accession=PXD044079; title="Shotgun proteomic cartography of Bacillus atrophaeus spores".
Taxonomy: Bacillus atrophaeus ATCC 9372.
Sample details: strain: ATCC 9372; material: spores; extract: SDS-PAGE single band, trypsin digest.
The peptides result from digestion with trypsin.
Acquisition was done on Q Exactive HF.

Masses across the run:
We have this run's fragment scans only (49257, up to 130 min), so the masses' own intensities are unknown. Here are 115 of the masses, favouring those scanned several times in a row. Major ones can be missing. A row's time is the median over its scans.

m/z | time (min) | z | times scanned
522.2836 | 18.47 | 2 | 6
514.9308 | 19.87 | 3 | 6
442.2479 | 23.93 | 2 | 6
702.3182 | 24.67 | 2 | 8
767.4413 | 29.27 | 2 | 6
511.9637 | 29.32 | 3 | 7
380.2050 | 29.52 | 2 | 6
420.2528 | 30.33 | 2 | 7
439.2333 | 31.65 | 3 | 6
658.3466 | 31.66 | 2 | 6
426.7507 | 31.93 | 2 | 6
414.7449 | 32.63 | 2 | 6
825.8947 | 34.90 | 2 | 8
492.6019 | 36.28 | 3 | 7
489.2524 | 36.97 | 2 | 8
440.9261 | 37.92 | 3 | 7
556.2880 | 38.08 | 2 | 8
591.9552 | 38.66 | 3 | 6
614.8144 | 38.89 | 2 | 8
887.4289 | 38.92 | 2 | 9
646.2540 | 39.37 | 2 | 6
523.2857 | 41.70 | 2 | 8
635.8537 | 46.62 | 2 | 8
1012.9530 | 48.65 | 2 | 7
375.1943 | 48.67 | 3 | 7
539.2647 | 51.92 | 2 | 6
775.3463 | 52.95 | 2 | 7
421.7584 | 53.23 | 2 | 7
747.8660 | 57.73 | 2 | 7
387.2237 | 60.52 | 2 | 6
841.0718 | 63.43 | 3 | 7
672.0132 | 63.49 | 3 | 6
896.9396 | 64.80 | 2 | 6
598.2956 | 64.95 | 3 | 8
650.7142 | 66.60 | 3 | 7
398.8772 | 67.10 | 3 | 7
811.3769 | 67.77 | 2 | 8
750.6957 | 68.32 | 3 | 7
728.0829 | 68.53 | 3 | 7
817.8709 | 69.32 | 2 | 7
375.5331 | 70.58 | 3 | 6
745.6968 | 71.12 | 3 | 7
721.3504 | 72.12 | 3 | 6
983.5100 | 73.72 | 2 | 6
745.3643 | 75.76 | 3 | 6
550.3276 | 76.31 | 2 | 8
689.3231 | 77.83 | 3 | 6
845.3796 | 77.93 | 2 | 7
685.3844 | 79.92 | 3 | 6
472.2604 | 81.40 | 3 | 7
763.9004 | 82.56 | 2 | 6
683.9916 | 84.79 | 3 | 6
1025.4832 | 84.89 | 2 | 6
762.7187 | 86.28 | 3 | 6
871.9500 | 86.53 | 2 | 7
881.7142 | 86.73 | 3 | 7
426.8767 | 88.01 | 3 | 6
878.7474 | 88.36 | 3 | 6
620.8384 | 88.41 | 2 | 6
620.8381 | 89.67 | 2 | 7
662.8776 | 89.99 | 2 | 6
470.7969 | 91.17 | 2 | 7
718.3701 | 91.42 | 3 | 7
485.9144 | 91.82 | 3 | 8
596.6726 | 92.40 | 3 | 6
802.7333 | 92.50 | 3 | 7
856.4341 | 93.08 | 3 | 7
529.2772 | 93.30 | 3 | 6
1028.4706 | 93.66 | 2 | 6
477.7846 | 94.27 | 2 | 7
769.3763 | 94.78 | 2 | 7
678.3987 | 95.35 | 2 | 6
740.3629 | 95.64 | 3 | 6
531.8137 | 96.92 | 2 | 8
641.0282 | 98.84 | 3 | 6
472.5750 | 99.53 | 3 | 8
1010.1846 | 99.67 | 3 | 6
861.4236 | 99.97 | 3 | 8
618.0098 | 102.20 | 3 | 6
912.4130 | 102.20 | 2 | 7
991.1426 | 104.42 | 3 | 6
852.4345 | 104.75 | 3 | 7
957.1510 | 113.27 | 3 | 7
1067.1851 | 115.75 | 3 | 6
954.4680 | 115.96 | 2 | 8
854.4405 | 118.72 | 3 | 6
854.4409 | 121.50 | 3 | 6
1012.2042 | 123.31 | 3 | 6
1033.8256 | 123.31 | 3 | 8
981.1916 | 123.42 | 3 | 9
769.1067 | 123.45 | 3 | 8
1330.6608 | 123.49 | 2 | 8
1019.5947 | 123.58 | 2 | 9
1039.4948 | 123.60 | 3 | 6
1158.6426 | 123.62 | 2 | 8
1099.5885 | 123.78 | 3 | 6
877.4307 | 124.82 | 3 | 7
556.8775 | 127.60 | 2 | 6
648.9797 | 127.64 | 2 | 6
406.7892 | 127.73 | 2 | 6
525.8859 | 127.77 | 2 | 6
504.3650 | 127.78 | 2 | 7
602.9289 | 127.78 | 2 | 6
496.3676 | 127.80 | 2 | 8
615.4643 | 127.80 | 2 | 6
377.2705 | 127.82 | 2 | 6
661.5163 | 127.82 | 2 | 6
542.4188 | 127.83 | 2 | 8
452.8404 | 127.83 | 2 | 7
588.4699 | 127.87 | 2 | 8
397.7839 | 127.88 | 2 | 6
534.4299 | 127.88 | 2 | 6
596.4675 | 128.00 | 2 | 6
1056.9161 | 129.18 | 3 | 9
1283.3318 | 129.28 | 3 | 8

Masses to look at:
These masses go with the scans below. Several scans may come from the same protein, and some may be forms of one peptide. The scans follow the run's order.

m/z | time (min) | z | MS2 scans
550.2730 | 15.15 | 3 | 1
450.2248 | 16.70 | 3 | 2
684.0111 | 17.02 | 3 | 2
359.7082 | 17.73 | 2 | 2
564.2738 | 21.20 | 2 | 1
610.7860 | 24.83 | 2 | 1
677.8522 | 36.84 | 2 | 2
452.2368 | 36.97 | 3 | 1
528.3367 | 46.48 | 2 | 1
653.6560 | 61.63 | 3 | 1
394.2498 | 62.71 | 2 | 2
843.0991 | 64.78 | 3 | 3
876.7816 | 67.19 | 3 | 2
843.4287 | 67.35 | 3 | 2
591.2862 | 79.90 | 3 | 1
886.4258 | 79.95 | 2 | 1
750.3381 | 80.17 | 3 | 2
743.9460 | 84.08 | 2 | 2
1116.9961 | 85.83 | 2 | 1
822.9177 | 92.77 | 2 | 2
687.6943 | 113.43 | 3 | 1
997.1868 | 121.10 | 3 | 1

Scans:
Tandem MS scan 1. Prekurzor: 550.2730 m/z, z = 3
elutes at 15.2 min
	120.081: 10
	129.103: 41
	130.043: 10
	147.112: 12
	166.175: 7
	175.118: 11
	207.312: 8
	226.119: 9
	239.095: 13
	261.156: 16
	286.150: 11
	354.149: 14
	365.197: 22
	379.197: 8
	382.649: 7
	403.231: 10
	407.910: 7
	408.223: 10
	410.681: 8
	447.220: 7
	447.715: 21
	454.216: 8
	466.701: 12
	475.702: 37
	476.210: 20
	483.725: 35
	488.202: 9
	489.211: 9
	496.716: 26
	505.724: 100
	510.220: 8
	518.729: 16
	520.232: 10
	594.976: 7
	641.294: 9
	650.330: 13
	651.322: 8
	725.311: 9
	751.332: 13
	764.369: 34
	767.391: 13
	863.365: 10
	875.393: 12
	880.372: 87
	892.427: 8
Top candidate: DGKKNDVQNNQFNK
Match confidence: 0.99
Assigned peaks: 120.081 = immonium F; 129.103 = y1-18; 147.112 = y1; 261.156 = y2; 379.197 = b7^2; 408.223 = y3; 641.294 = b6-17; 650.330 = y5; 764.369 = y6; 767.391 = y13^2; 875.393 = y7-17; 892.427 = y7

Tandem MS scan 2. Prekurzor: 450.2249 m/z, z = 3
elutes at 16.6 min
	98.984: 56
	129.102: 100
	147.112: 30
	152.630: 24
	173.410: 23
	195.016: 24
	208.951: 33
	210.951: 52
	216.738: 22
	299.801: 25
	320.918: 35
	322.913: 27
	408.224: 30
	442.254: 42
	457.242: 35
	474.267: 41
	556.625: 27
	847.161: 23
Top candidate: KNDVQNNQFNK
Match confidence: 0.90
Assigned peaks: 129.102 = y1-18; 147.112 = y1; 408.224 = y3; 457.242 = b4

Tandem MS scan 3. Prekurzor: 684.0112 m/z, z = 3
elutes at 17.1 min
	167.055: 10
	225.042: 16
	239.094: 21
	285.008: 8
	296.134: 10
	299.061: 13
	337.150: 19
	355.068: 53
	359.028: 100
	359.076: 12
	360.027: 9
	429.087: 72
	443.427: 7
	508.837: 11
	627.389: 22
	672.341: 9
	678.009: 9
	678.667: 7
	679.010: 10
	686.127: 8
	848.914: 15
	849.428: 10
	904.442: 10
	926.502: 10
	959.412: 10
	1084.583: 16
Top candidate: QPQGGNQQQSAGNQPNKIR
Match confidence: 0.60
Assigned peaks: 337.150 = b3-17; 627.389 = y5; 678.009 = precursor-18^3; 848.914 = y16^2; 904.442 = y17-17^2; 926.502 = y8; 1084.583 = y10

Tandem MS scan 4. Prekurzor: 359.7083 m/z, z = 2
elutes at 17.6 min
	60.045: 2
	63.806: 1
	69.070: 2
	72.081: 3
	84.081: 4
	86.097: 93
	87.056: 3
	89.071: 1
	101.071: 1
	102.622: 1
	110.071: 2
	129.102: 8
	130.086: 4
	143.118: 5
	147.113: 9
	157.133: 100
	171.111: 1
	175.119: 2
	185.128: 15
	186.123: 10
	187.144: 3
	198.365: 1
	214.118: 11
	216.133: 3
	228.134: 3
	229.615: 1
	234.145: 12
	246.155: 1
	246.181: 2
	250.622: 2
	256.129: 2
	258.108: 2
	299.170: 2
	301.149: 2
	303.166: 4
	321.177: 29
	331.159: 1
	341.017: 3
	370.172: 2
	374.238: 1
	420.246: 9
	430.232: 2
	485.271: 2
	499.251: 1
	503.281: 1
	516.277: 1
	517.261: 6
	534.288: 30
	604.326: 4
Top candidate: AINVSSK
Match confidence: 0.99
Assigned peaks: 60.045 = immonium S; 72.081 = immonium V; 84.081 = immonium K-17; 86.097 = immonium L/I; 87.056 = immonium N; 129.102 = y1-18; 130.086 = y1-17; 147.113 = y1; 157.133 = a2; 185.128 = b2; 186.123 = NV-28 internal; 214.118 = NV internal; 216.133 = y2-18; 228.134 = IN internal; 234.145 = y2; 299.170 = b3; 301.149 = NVS internal; 303.166 = y3-18; 321.177 = y3; 420.246 = y4; 485.271 = b5; 516.277 = y5-18; 517.261 = y5-17; 534.288 = y5

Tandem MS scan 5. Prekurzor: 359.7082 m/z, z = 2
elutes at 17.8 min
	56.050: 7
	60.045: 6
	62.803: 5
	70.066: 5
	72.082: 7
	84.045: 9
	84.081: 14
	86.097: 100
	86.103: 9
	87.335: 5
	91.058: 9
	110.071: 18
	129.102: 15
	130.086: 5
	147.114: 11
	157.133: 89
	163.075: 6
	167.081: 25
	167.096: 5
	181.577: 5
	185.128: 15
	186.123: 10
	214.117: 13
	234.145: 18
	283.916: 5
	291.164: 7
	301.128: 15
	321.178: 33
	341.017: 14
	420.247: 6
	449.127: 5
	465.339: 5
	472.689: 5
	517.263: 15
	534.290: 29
Same precursor as scan 4 and at about the same time. The peaks in common include scan 4's b2, y1, y2, y3, y4 and y5.
Top candidate: AINVSSK
Match confidence: 0.99
Assigned peaks: 60.045 = immonium S; 72.082 = immonium V; 84.081 = immonium K-17; 86.097 = immonium L/I; 129.102 = y1-18; 130.086 = y1-17; 147.114 = y1; 157.133 = a2; 185.128 = b2; 186.123 = NV-28 internal; 214.117 = NV internal; 234.145 = y2; 321.178 = y3; 420.247 = y4; 517.263 = y5-17; 534.290 = y5

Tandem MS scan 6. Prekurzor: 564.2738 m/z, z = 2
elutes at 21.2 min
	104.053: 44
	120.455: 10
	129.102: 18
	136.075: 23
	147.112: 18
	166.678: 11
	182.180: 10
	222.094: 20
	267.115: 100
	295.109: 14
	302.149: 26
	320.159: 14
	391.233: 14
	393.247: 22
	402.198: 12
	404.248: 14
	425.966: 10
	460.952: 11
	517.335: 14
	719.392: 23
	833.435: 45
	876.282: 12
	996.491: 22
Top candidate: MYNSDIKEK
Match confidence: 0.99
Assigned peaks: 104.053 = immonium M; 129.102 = y1-18; 136.075 = immonium Y; 147.112 = y1; 267.115 = a2; 295.109 = b2; 404.248 = y3; 517.335 = y4; 719.392 = y6; 833.435 = y7; 996.491 = y8

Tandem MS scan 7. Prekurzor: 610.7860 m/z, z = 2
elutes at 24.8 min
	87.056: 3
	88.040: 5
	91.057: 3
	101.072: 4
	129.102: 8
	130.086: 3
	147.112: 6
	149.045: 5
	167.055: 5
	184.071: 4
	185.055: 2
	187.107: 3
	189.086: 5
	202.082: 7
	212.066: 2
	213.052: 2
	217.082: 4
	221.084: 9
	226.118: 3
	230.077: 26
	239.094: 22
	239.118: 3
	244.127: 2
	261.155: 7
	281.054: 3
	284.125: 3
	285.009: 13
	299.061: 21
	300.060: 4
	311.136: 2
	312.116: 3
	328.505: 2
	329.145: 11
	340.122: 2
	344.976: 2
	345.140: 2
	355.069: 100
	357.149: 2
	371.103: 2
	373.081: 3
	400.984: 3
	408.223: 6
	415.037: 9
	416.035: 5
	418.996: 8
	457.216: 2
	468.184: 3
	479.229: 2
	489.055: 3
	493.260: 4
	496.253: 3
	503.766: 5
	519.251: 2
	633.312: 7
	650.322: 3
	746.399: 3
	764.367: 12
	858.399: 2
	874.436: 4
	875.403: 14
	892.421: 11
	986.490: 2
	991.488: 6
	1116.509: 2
Compared with scan 2, the neutral mass is about 128.10 Da lighter. Recurring here: that scan's y1 and y3. Moved by the same mass: that scan's b4 to 329.145 (b3 here).
Top candidate: NDVQNNQFNK
Match confidence: 0.99
Assigned peaks: 87.056 = a1; 88.040 = immonium D; 101.072 = immonium Q; 129.102 = y1-18; 130.086 = y1-17; 147.112 = y1; 202.082 = a2; 212.066 = b2-18; 213.052 = b2-17; 230.077 = b2; 244.127 = y2-17; 261.155 = y2; 311.136 = b3-18; 312.116 = b3-17; 329.145 = b3; 357.149 = QNN internal; 408.223 = y3; 496.253 = y8^2; 519.251 = y4-17; 650.322 = y5; 764.367 = y6; 875.403 = y7-17; 892.421 = y7; 991.488 = y8

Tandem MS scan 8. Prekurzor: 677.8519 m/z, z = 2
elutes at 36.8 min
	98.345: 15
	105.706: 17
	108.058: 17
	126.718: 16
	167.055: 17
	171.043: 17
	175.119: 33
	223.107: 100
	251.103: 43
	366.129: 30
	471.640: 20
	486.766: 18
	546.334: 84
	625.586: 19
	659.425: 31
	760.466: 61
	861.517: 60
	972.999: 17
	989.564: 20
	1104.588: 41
Top candidate: SYDQTTIGSVKR
Match confidence: 0.99
Assigned peaks: 175.119 = y1; 223.107 = a2; 251.103 = b2; 366.129 = b3; 546.334 = y5; 659.425 = y6; 760.466 = y7; 861.517 = y8; 989.564 = y9; 1104.588 = y10

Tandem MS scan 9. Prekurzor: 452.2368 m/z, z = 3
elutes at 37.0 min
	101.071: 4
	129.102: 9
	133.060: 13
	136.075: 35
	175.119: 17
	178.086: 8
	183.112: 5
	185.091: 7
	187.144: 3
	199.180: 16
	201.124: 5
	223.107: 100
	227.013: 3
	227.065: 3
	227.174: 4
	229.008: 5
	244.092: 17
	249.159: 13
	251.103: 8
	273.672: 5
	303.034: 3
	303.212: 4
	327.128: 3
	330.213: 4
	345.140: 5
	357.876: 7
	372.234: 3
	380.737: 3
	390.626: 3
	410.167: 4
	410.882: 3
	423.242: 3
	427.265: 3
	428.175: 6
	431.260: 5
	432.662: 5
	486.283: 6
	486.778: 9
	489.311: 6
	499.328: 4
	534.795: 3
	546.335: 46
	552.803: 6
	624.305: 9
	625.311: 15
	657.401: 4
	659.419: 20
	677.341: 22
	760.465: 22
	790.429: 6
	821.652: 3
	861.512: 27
Same neutral mass as scan 8, at another charge and at about the same time. Recurring here: that scan's b2, y1, y5, y6, y7 and y8.
Top candidate: SYDQTTIGSVKR
Match confidence: 0.99
Assigned peaks: 101.071 = immonium Q; 136.075 = immonium Y; 175.119 = y1; 223.107 = a2; 244.092 = DQ internal; 251.103 = b2; 273.672 = y5^2; 303.212 = y2; 327.128 = DQT-18 internal; 330.213 = y6^2; 345.140 = DQT internal; 380.737 = y7^2; 431.260 = y8^2; 486.283 = y9-18^2; 486.778 = y9-17^2; 489.311 = y4; 546.335 = y5; 552.803 = y10^2; 659.419 = y6; 760.465 = y7; 861.512 = y8

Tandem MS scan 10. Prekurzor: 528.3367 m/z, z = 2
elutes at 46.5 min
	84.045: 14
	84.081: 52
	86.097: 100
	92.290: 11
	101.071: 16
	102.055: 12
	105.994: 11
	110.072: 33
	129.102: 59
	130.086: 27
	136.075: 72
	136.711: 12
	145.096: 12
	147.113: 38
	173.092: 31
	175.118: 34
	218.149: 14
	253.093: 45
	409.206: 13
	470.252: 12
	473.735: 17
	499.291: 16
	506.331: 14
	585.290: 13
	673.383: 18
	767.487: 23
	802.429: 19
Top candidate: no reliable match

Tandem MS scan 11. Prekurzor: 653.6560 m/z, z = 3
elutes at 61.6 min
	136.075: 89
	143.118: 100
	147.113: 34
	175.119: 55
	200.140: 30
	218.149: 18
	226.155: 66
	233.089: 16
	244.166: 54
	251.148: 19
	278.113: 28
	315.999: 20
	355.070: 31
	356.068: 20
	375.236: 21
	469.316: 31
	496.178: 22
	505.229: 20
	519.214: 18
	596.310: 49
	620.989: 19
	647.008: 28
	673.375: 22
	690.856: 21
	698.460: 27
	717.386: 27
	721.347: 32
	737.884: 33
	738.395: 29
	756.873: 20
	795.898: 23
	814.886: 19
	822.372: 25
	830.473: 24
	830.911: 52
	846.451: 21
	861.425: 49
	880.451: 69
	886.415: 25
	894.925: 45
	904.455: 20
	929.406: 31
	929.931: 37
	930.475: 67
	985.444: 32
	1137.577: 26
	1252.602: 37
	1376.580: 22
Top candidate: AVYNMKDYINEDEVKK
Match confidence: 0.90
Assigned peaks: 136.075 = immonium Y; 143.118 = a2; 147.113 = y1; 690.856 = y11^2; 822.372 = b7; 861.425 = y7; 886.415 = y14-17^2; 894.925 = y14^2; 985.444 = b8; 1137.577 = y9; 1252.602 = y10

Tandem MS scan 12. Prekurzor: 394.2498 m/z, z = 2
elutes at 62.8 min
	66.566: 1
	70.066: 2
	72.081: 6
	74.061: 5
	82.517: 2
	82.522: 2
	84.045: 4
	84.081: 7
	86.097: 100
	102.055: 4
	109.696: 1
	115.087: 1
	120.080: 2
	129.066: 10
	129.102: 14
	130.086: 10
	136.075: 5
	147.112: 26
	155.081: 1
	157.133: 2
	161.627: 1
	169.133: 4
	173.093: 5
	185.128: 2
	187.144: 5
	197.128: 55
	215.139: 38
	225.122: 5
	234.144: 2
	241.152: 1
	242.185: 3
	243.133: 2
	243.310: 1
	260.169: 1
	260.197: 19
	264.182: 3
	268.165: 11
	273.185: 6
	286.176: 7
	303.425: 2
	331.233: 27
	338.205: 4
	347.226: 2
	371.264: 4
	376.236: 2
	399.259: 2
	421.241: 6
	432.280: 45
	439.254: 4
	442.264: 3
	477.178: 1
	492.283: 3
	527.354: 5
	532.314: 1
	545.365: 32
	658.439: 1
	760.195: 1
Top candidate: EILTALK
Match confidence: 0.99
Assigned peaks: 74.061 = immonium T; 84.045 = immonium E-18; 84.081 = immonium K-17; 86.097 = immonium L/I; 102.055 = a1; 129.102 = y1-18; 130.086 = y1-17; 147.112 = y1; 155.081 = TA-18 internal; 157.133 = AL-28 internal; 173.093 = TA internal; 185.128 = AL internal; 215.139 = a2; 225.122 = b2-18; 242.185 = y2-18; 243.133 = b2; 260.197 = y2; 264.182 = y5-18^2; 268.165 = LTA-18 internal; 273.185 = y5^2; 286.176 = LTA internal; 331.233 = y3; 338.205 = b3-18; 399.259 = ILTA internal; 432.280 = y4; 439.254 = b4-18; 527.354 = y5-18; 545.365 = y5

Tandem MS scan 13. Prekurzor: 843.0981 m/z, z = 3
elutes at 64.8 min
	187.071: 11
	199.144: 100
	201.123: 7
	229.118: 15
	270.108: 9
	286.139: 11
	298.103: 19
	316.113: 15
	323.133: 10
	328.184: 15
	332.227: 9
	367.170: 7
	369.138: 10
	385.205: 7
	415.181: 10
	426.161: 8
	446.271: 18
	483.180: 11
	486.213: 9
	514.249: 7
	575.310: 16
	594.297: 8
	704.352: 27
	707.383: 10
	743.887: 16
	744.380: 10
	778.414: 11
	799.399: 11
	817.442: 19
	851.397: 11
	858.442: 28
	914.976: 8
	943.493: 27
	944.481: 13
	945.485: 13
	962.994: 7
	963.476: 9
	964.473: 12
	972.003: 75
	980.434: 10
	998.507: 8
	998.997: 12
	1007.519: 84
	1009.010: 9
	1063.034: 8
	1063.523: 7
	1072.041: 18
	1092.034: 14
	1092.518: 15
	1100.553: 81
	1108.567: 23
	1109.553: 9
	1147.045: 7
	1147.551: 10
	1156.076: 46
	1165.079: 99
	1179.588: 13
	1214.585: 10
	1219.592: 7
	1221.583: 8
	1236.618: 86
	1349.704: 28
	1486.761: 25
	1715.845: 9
Top candidate: VVEGEAGGITQHIGAYQIEENGKK
Match confidence: 0.99
Assigned peaks: 187.071 = EG internal; 199.144 = b2; 201.123 = VE-28 internal; 229.118 = VE internal; 286.139 = VEG internal; 298.103 = EGE-18 internal; 316.113 = EGE internal; 328.184 = b3; 332.227 = y3; 367.170 = TQH internal; 385.205 = b4; 415.181 = VEGE internal; 446.271 = y4; 514.249 = b5; 575.310 = y5; 704.352 = y6; 743.887 = y13^2; 799.399 = y14-17^2; 817.442 = y7; 858.442 = y15^2; 914.976 = y16^2; 943.493 = y17^2; 945.485 = y8; 962.994 = y18-18^2; 963.476 = y18-17^2; 972.003 = y18^2; 998.507 = y19-18^2; 998.997 = y19-17^2; 1007.519 = y19^2; 1063.034 = y20-18^2; 1063.523 = y20-17^2; 1072.041 = y20^2; 1092.034 = y21-17^2; 1100.553 = y21^2; 1108.567 = y9; 1156.076 = y22-18^2; 1165.079 = y22^2; 1179.588 = y10; 1214.585 = y23^2; 1219.592 = y11-17; 1236.618 = y11; 1349.704 = y12; 1486.761 = y13; 1715.845 = y15

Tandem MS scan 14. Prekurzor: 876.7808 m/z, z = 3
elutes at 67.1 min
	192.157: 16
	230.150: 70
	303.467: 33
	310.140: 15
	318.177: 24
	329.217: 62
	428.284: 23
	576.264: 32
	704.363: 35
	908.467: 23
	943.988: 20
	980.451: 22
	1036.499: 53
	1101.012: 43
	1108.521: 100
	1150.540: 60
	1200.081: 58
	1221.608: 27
Top candidate: TKVVEGEAGGITQHIGAYQIEENGK
Match confidence: 0.90
Assigned peaks: 230.150 = b2; 318.177 = y3; 329.217 = b3; 428.284 = b4; 576.264 = y5; 704.363 = b14^2; 980.451 = y8; 1036.499 = y20^2; 1101.012 = y21^2; 1108.521 = y10; 1150.540 = y22^2; 1200.081 = y23^2; 1221.608 = y11

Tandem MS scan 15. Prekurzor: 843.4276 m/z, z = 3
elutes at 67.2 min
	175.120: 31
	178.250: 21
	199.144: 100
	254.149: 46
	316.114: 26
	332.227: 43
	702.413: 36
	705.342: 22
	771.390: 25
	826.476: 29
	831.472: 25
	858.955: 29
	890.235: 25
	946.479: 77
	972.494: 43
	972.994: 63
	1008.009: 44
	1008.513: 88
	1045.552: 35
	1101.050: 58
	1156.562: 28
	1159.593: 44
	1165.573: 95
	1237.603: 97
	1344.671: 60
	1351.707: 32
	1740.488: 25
Relative to scan 13, the neutral mass is about 0.99 Da heavier. The peaks in common include scan 13's b2 and y3. Moved by the same mass, divided by the ion's charge: scan 13's y6 to 705.342, y8 to 946.479, y11 to 1237.603, y18^2 to 972.494, y19^2 to 1008.009.
Top candidate: VVEGEAGGITQHIGAYQIEEN(deam)GKK
Match confidence: 0.90
Assigned peaks: 199.144 = b2; 316.114 = EGE internal; 332.227 = y3; 705.342 = y6; 946.479 = y8; 972.494 = y18^2; 972.994 = y18^2 isotope; 1008.009 = y19^2; 1008.513 = y19^2 isotope; 1101.050 = y21^2; 1156.562 = y22-18^2; 1165.573 = y22^2; 1237.603 = y11

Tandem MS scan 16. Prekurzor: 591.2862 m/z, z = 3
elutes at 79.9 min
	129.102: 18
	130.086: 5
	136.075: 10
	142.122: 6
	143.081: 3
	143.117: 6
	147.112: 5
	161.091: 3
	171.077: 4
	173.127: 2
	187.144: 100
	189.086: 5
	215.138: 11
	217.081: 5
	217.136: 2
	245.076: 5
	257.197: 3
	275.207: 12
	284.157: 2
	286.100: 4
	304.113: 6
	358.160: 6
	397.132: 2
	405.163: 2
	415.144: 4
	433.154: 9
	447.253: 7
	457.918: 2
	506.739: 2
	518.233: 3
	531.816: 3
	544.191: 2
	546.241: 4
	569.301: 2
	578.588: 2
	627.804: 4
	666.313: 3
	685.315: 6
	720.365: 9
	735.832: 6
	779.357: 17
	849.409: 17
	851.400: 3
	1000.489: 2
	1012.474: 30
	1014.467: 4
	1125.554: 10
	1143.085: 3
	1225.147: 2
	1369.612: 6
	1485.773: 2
Top candidate: TISTDELYEC(cam)LGDKK
Match confidence: 0.99
Assigned peaks: 129.102 = y1-18; 130.086 = y1-17; 136.075 = immonium Y; 147.112 = y1; 161.091 = ST-28 internal; 171.077 = ST-18 internal; 187.144 = a2; 189.086 = ST internal; 215.138 = b2; 217.081 = TD internal; 245.076 = DE internal; 257.197 = y2-18; 275.207 = y2; 284.157 = b3-18; 286.100 = STD-18 internal; 304.113 = STD internal; 358.160 = DEL internal; 433.154 = STDE internal; 447.253 = y4; 506.739 = y8^2; 627.804 = y10^2; 685.315 = y11^2; 720.365 = y6; 735.832 = y12^2; 779.357 = y13^2; 849.409 = y7; 1012.474 = y8; 1125.554 = y9; 1369.612 = y11

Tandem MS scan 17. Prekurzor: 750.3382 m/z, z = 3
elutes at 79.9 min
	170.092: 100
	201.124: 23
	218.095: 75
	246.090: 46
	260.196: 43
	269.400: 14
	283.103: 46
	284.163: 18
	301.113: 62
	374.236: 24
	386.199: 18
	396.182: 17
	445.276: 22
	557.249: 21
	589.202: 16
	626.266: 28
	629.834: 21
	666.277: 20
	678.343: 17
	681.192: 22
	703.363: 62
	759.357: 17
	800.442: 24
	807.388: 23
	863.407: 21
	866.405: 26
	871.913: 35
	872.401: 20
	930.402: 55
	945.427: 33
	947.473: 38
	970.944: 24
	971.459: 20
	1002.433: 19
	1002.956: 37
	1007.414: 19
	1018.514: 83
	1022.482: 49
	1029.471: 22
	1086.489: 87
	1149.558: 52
Top candidate: NMNM(ox)EVNNHMAMIEENAIK
Match confidence: 0.90
Assigned peaks: 218.095 = a2; 246.090 = b2; 260.196 = y2; 445.276 = y4; 703.363 = y6; 807.388 = y14^2; 863.407 = y15-17^2; 871.913 = y15^2; 945.427 = y16^2; 947.473 = y8; 1002.433 = y17^2; 1018.514 = y9; 1149.558 = y10

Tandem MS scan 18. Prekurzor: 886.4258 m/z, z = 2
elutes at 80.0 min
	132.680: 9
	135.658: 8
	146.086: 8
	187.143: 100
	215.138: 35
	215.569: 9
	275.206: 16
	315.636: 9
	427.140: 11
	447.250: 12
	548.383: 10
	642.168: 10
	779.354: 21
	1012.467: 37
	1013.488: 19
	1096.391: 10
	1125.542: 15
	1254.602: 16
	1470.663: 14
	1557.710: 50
The same neutral mass as scan 16, in a different charge state and at about the same time. Recurring here: scan 16's b2, y2, y4, y8, y9 and y13^2.
Top candidate: TISTDELYEC(cam)LGDKK
Match confidence: 0.99
Assigned peaks: 187.143 = a2; 215.138 = b2; 275.206 = y2; 447.250 = y4; 779.354 = y13^2; 1012.467 = y8; 1125.542 = y9; 1254.602 = y10; 1470.663 = y12; 1557.710 = y13

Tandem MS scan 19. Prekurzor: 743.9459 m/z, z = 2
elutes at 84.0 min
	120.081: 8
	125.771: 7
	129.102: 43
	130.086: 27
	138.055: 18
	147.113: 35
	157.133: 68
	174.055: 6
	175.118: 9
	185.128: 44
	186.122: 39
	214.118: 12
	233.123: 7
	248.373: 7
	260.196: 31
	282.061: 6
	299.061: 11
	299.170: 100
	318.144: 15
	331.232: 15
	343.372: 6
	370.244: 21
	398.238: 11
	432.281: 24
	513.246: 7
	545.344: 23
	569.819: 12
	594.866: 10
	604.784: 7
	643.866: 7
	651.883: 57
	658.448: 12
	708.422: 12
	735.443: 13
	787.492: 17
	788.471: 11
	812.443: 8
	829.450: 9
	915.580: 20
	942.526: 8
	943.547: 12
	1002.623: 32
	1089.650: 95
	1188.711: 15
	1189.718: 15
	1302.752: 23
Relative to scan 12, the neutral mass is about 699.39 Da heavier. Shared peaks include scan 12's y1, y2, y3 and y4. Shifted by that mass: scan 12's b2 to 942.526 (b9 here).
Top candidate: AINVSSKEILTALK
Match confidence: 0.99
Assigned peaks: 129.102 = y1-18; 130.086 = y1-17; 147.113 = y1; 157.133 = a2; 185.128 = b2; 186.122 = NV-28 internal; 214.118 = NV internal; 260.196 = y2; 299.170 = b3; 331.232 = y3; 370.244 = a4; 398.238 = b4; 432.281 = y4; 569.819 = b11-18^2; 594.866 = y11^2; 651.883 = y12^2; 658.448 = y6; 708.422 = y13^2; 787.492 = y7; 829.450 = b8; 915.580 = y8; 942.526 = b9; 1002.623 = y9; 1089.650 = y10; 1188.711 = y11; 1189.718 = y11 isotope; 1302.752 = y12

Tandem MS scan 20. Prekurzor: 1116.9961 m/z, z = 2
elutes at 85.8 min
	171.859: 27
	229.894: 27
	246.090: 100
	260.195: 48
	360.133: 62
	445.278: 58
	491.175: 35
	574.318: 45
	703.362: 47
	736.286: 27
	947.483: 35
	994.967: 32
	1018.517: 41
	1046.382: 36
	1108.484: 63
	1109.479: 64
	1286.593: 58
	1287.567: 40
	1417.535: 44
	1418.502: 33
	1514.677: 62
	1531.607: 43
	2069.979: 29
Relative to scan 17, the neutral mass is about 16.02 Da lighter. Shared peaks include scan 17's b2, y2, y4, y6, y8 and y9.
Top candidate: NMNMEVNNHMAMIEENAIK
Match confidence: 0.99
Assigned peaks: 246.090 = b2; 260.195 = y2; 360.133 = b3; 445.278 = y4; 491.175 = b4; 574.318 = y5; 703.362 = y6; 947.483 = y8; 1018.517 = y9; 1108.484 = precursor-17^2; 1417.535 = b12

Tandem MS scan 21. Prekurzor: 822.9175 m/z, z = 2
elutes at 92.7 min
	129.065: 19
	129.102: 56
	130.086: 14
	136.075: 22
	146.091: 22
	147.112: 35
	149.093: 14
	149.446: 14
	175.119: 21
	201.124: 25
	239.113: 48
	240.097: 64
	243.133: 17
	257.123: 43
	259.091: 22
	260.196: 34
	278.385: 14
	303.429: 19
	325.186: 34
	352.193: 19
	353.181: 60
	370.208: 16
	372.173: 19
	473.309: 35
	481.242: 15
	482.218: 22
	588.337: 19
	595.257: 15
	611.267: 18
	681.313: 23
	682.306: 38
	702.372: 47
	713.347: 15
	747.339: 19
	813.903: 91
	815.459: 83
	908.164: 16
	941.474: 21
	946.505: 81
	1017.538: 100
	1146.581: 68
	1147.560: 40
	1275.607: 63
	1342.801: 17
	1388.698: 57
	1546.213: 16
Top candidate: QQIEEAMLNDNVLK
Match confidence: 0.99
Assigned peaks: 129.102 = y1-18; 130.086 = y1-17; 147.112 = y1; 239.113 = b2-18; 240.097 = b2-17; 243.133 = IE internal; 257.123 = b2; 259.091 = EE internal; 260.196 = y2; 352.193 = b3-18; 353.181 = b3-17; 370.208 = b3; 372.173 = IEE internal; 473.309 = y4; 481.242 = b4-18; 482.218 = b4-17; 588.337 = y5; 611.267 = b5-17; 681.313 = b6-18; 682.306 = b6-17; 702.372 = y6; 813.903 = precursor-18^2; 815.459 = y7; 946.505 = y8; 1017.538 = y9; 1146.581 = y10; 1275.607 = y11; 1388.698 = y12

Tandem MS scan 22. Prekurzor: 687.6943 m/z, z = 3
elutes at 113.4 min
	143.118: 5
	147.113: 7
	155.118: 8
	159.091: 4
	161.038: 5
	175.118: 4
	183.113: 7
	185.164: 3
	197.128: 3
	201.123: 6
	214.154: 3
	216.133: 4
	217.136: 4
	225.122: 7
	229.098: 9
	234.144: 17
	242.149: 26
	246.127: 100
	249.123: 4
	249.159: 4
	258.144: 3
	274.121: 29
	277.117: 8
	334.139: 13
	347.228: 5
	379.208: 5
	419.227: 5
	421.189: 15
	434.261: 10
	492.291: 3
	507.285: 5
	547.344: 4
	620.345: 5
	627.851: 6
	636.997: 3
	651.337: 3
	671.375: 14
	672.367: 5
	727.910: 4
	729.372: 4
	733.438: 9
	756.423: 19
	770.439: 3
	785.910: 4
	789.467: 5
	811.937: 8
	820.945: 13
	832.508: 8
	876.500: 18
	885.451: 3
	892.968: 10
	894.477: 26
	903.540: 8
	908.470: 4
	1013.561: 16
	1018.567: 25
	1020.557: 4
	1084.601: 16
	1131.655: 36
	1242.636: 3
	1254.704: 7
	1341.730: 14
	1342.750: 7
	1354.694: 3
Top candidate: C(cam)LFEGISGLAHSELLSLSK
Match confidence: 0.99
Assigned peaks: 147.113 = y1; 183.113 = IS-18 internal; 201.123 = IS internal; 216.133 = y2-18; 234.144 = y2; 242.149 = GLA internal; 246.127 = a2; 249.123 = FE-28 internal; 258.144 = GIS internal; 274.121 = b2; 277.117 = FE internal; 334.139 = FEG internal; 347.228 = y3; 379.208 = GLAH internal; 421.189 = b3; 434.261 = y4; 507.285 = y9^2; 547.344 = y5; 627.851 = y12^2; 671.375 = y13^2; 727.910 = y14^2; 756.423 = y15^2; 789.467 = y7; 811.937 = y16-18^2; 820.945 = y16^2; 876.500 = y8; 894.477 = y17^2; 1013.561 = y9; 1084.601 = y10; 1254.704 = y12; 1341.730 = y13

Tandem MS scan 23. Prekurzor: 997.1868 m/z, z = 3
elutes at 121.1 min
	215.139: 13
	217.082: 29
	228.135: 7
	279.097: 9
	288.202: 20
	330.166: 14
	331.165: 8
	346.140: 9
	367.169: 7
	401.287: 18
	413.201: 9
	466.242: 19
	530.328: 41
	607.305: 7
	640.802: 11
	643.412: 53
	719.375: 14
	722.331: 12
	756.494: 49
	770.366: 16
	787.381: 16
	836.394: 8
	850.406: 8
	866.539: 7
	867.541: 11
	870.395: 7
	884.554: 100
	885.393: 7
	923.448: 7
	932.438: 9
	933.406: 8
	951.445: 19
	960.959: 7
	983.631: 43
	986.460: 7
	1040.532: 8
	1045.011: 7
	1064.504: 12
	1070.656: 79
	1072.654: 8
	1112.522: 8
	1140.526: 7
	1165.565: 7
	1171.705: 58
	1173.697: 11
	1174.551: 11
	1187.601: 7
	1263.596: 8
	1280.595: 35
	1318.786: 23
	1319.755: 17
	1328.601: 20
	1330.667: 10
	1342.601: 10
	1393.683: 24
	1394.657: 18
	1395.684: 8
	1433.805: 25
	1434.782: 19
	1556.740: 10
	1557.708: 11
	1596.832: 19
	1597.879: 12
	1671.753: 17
Top candidate: SEITENLYSKDIYDFTSVQILELIR
Match confidence: 0.99
Assigned peaks: 215.139 = IT internal; 217.082 = b2; 228.135 = NL internal; 279.097 = YD internal; 288.202 = y2; 330.166 = b3; 401.287 = y3; 413.201 = b4-18; 530.328 = y4; 640.802 = b11^2; 643.412 = y5; 756.494 = y6; 770.366 = b7-17; 787.381 = b7; 836.394 = b14^2; 866.539 = y7-18; 884.554 = y7; 932.438 = b8-18; 933.406 = b8-17; 951.445 = b16-18^2; 983.631 = y8; 1070.656 = y9; 1165.565 = b10; 1171.705 = y10; 1280.595 = b11; 1318.786 = y11; 1393.683 = b12; 1433.805 = y12; 1556.740 = b13; 1671.753 = b14

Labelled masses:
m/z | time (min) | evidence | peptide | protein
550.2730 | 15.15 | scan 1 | DGKKNDVQNNQFNK | infB
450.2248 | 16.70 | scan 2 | KNDVQNNQFNK | infB
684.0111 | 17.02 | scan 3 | QPQGGNQQQSAGNQPNKIR (uncertain) | infB, if the peptide is right
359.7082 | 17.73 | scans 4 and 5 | AINVSSK | infB
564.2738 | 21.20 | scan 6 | MYNSDIKEK | Integrase phage SPbeta (A0ABN3Z8P0)
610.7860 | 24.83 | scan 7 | NDVQNNQFNK | infB
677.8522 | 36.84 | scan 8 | SYDQTTIGSVKR | Integrase phage SPbeta (A0ABN3Z8P0)
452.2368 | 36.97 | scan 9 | SYDQTTIGSVKR | Integrase phage SPbeta (A0ABN3Z8P0)
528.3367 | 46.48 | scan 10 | unlabelled | -
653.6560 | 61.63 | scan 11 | AVYNMKDYINEDEVKK | Integrase phage SPbeta (A0ABN3Z8P0)
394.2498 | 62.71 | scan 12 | EILTALK | infB
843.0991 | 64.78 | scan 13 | VVEGEAGGITQHIGAYQIEENGKK | infB
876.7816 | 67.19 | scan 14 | TKVVEGEAGGITQHIGAYQIEENGK | infB
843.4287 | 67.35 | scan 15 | VVEGEAGGITQHIGAYQIEEN(deam)GKK | infB
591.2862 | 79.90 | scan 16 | TISTDELYEC(cam)LGDKK | Integrase phage SPbeta (A0ABN3Z8P0)
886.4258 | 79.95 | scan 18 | TISTDELYEC(cam)LGDKK | Integrase phage SPbeta (A0ABN3Z8P0)
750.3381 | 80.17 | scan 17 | NMNM(ox)EVNNHMAMIEENAIK | infB
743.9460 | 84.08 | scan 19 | AINVSSKEILTALK | infB
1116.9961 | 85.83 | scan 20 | NMNMEVNNHMAMIEENAIK | infB
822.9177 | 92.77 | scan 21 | QQIEEAMLNDNVLK | Integrase phage SPbeta (A0ABN3Z8P0)
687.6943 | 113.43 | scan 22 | C(cam)LFEGISGLAHSELLSLSK | Integrase phage SPbeta (A0ABN3Z8P0)
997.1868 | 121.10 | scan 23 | SEITENLYSKDIYDFTSVQILELIR | Integrase phage SPbeta (A0ABN3Z8P0)

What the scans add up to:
- Scans 1, 2, 4, 5, 7, 12, 13, 14, 15, 17, 19 and 20: 9 peptides of Translation initiation factor IF-2 (infB, A0ABM5LWF1). These scans cover residues 12-44, 89-102 and 246-271 of its 720 residues. Scan 3 may belong here too.
- Scans 6, 8, 9, 11, 16, 18, 21, 22 and 23: 7 peptides of Integrase phage SPbeta (BATR1942_07680, A0ABN3Z8P0). These scans cover residues 1-9, 29-65, 92-106, 132-164 and 297-312 of its 325 residues.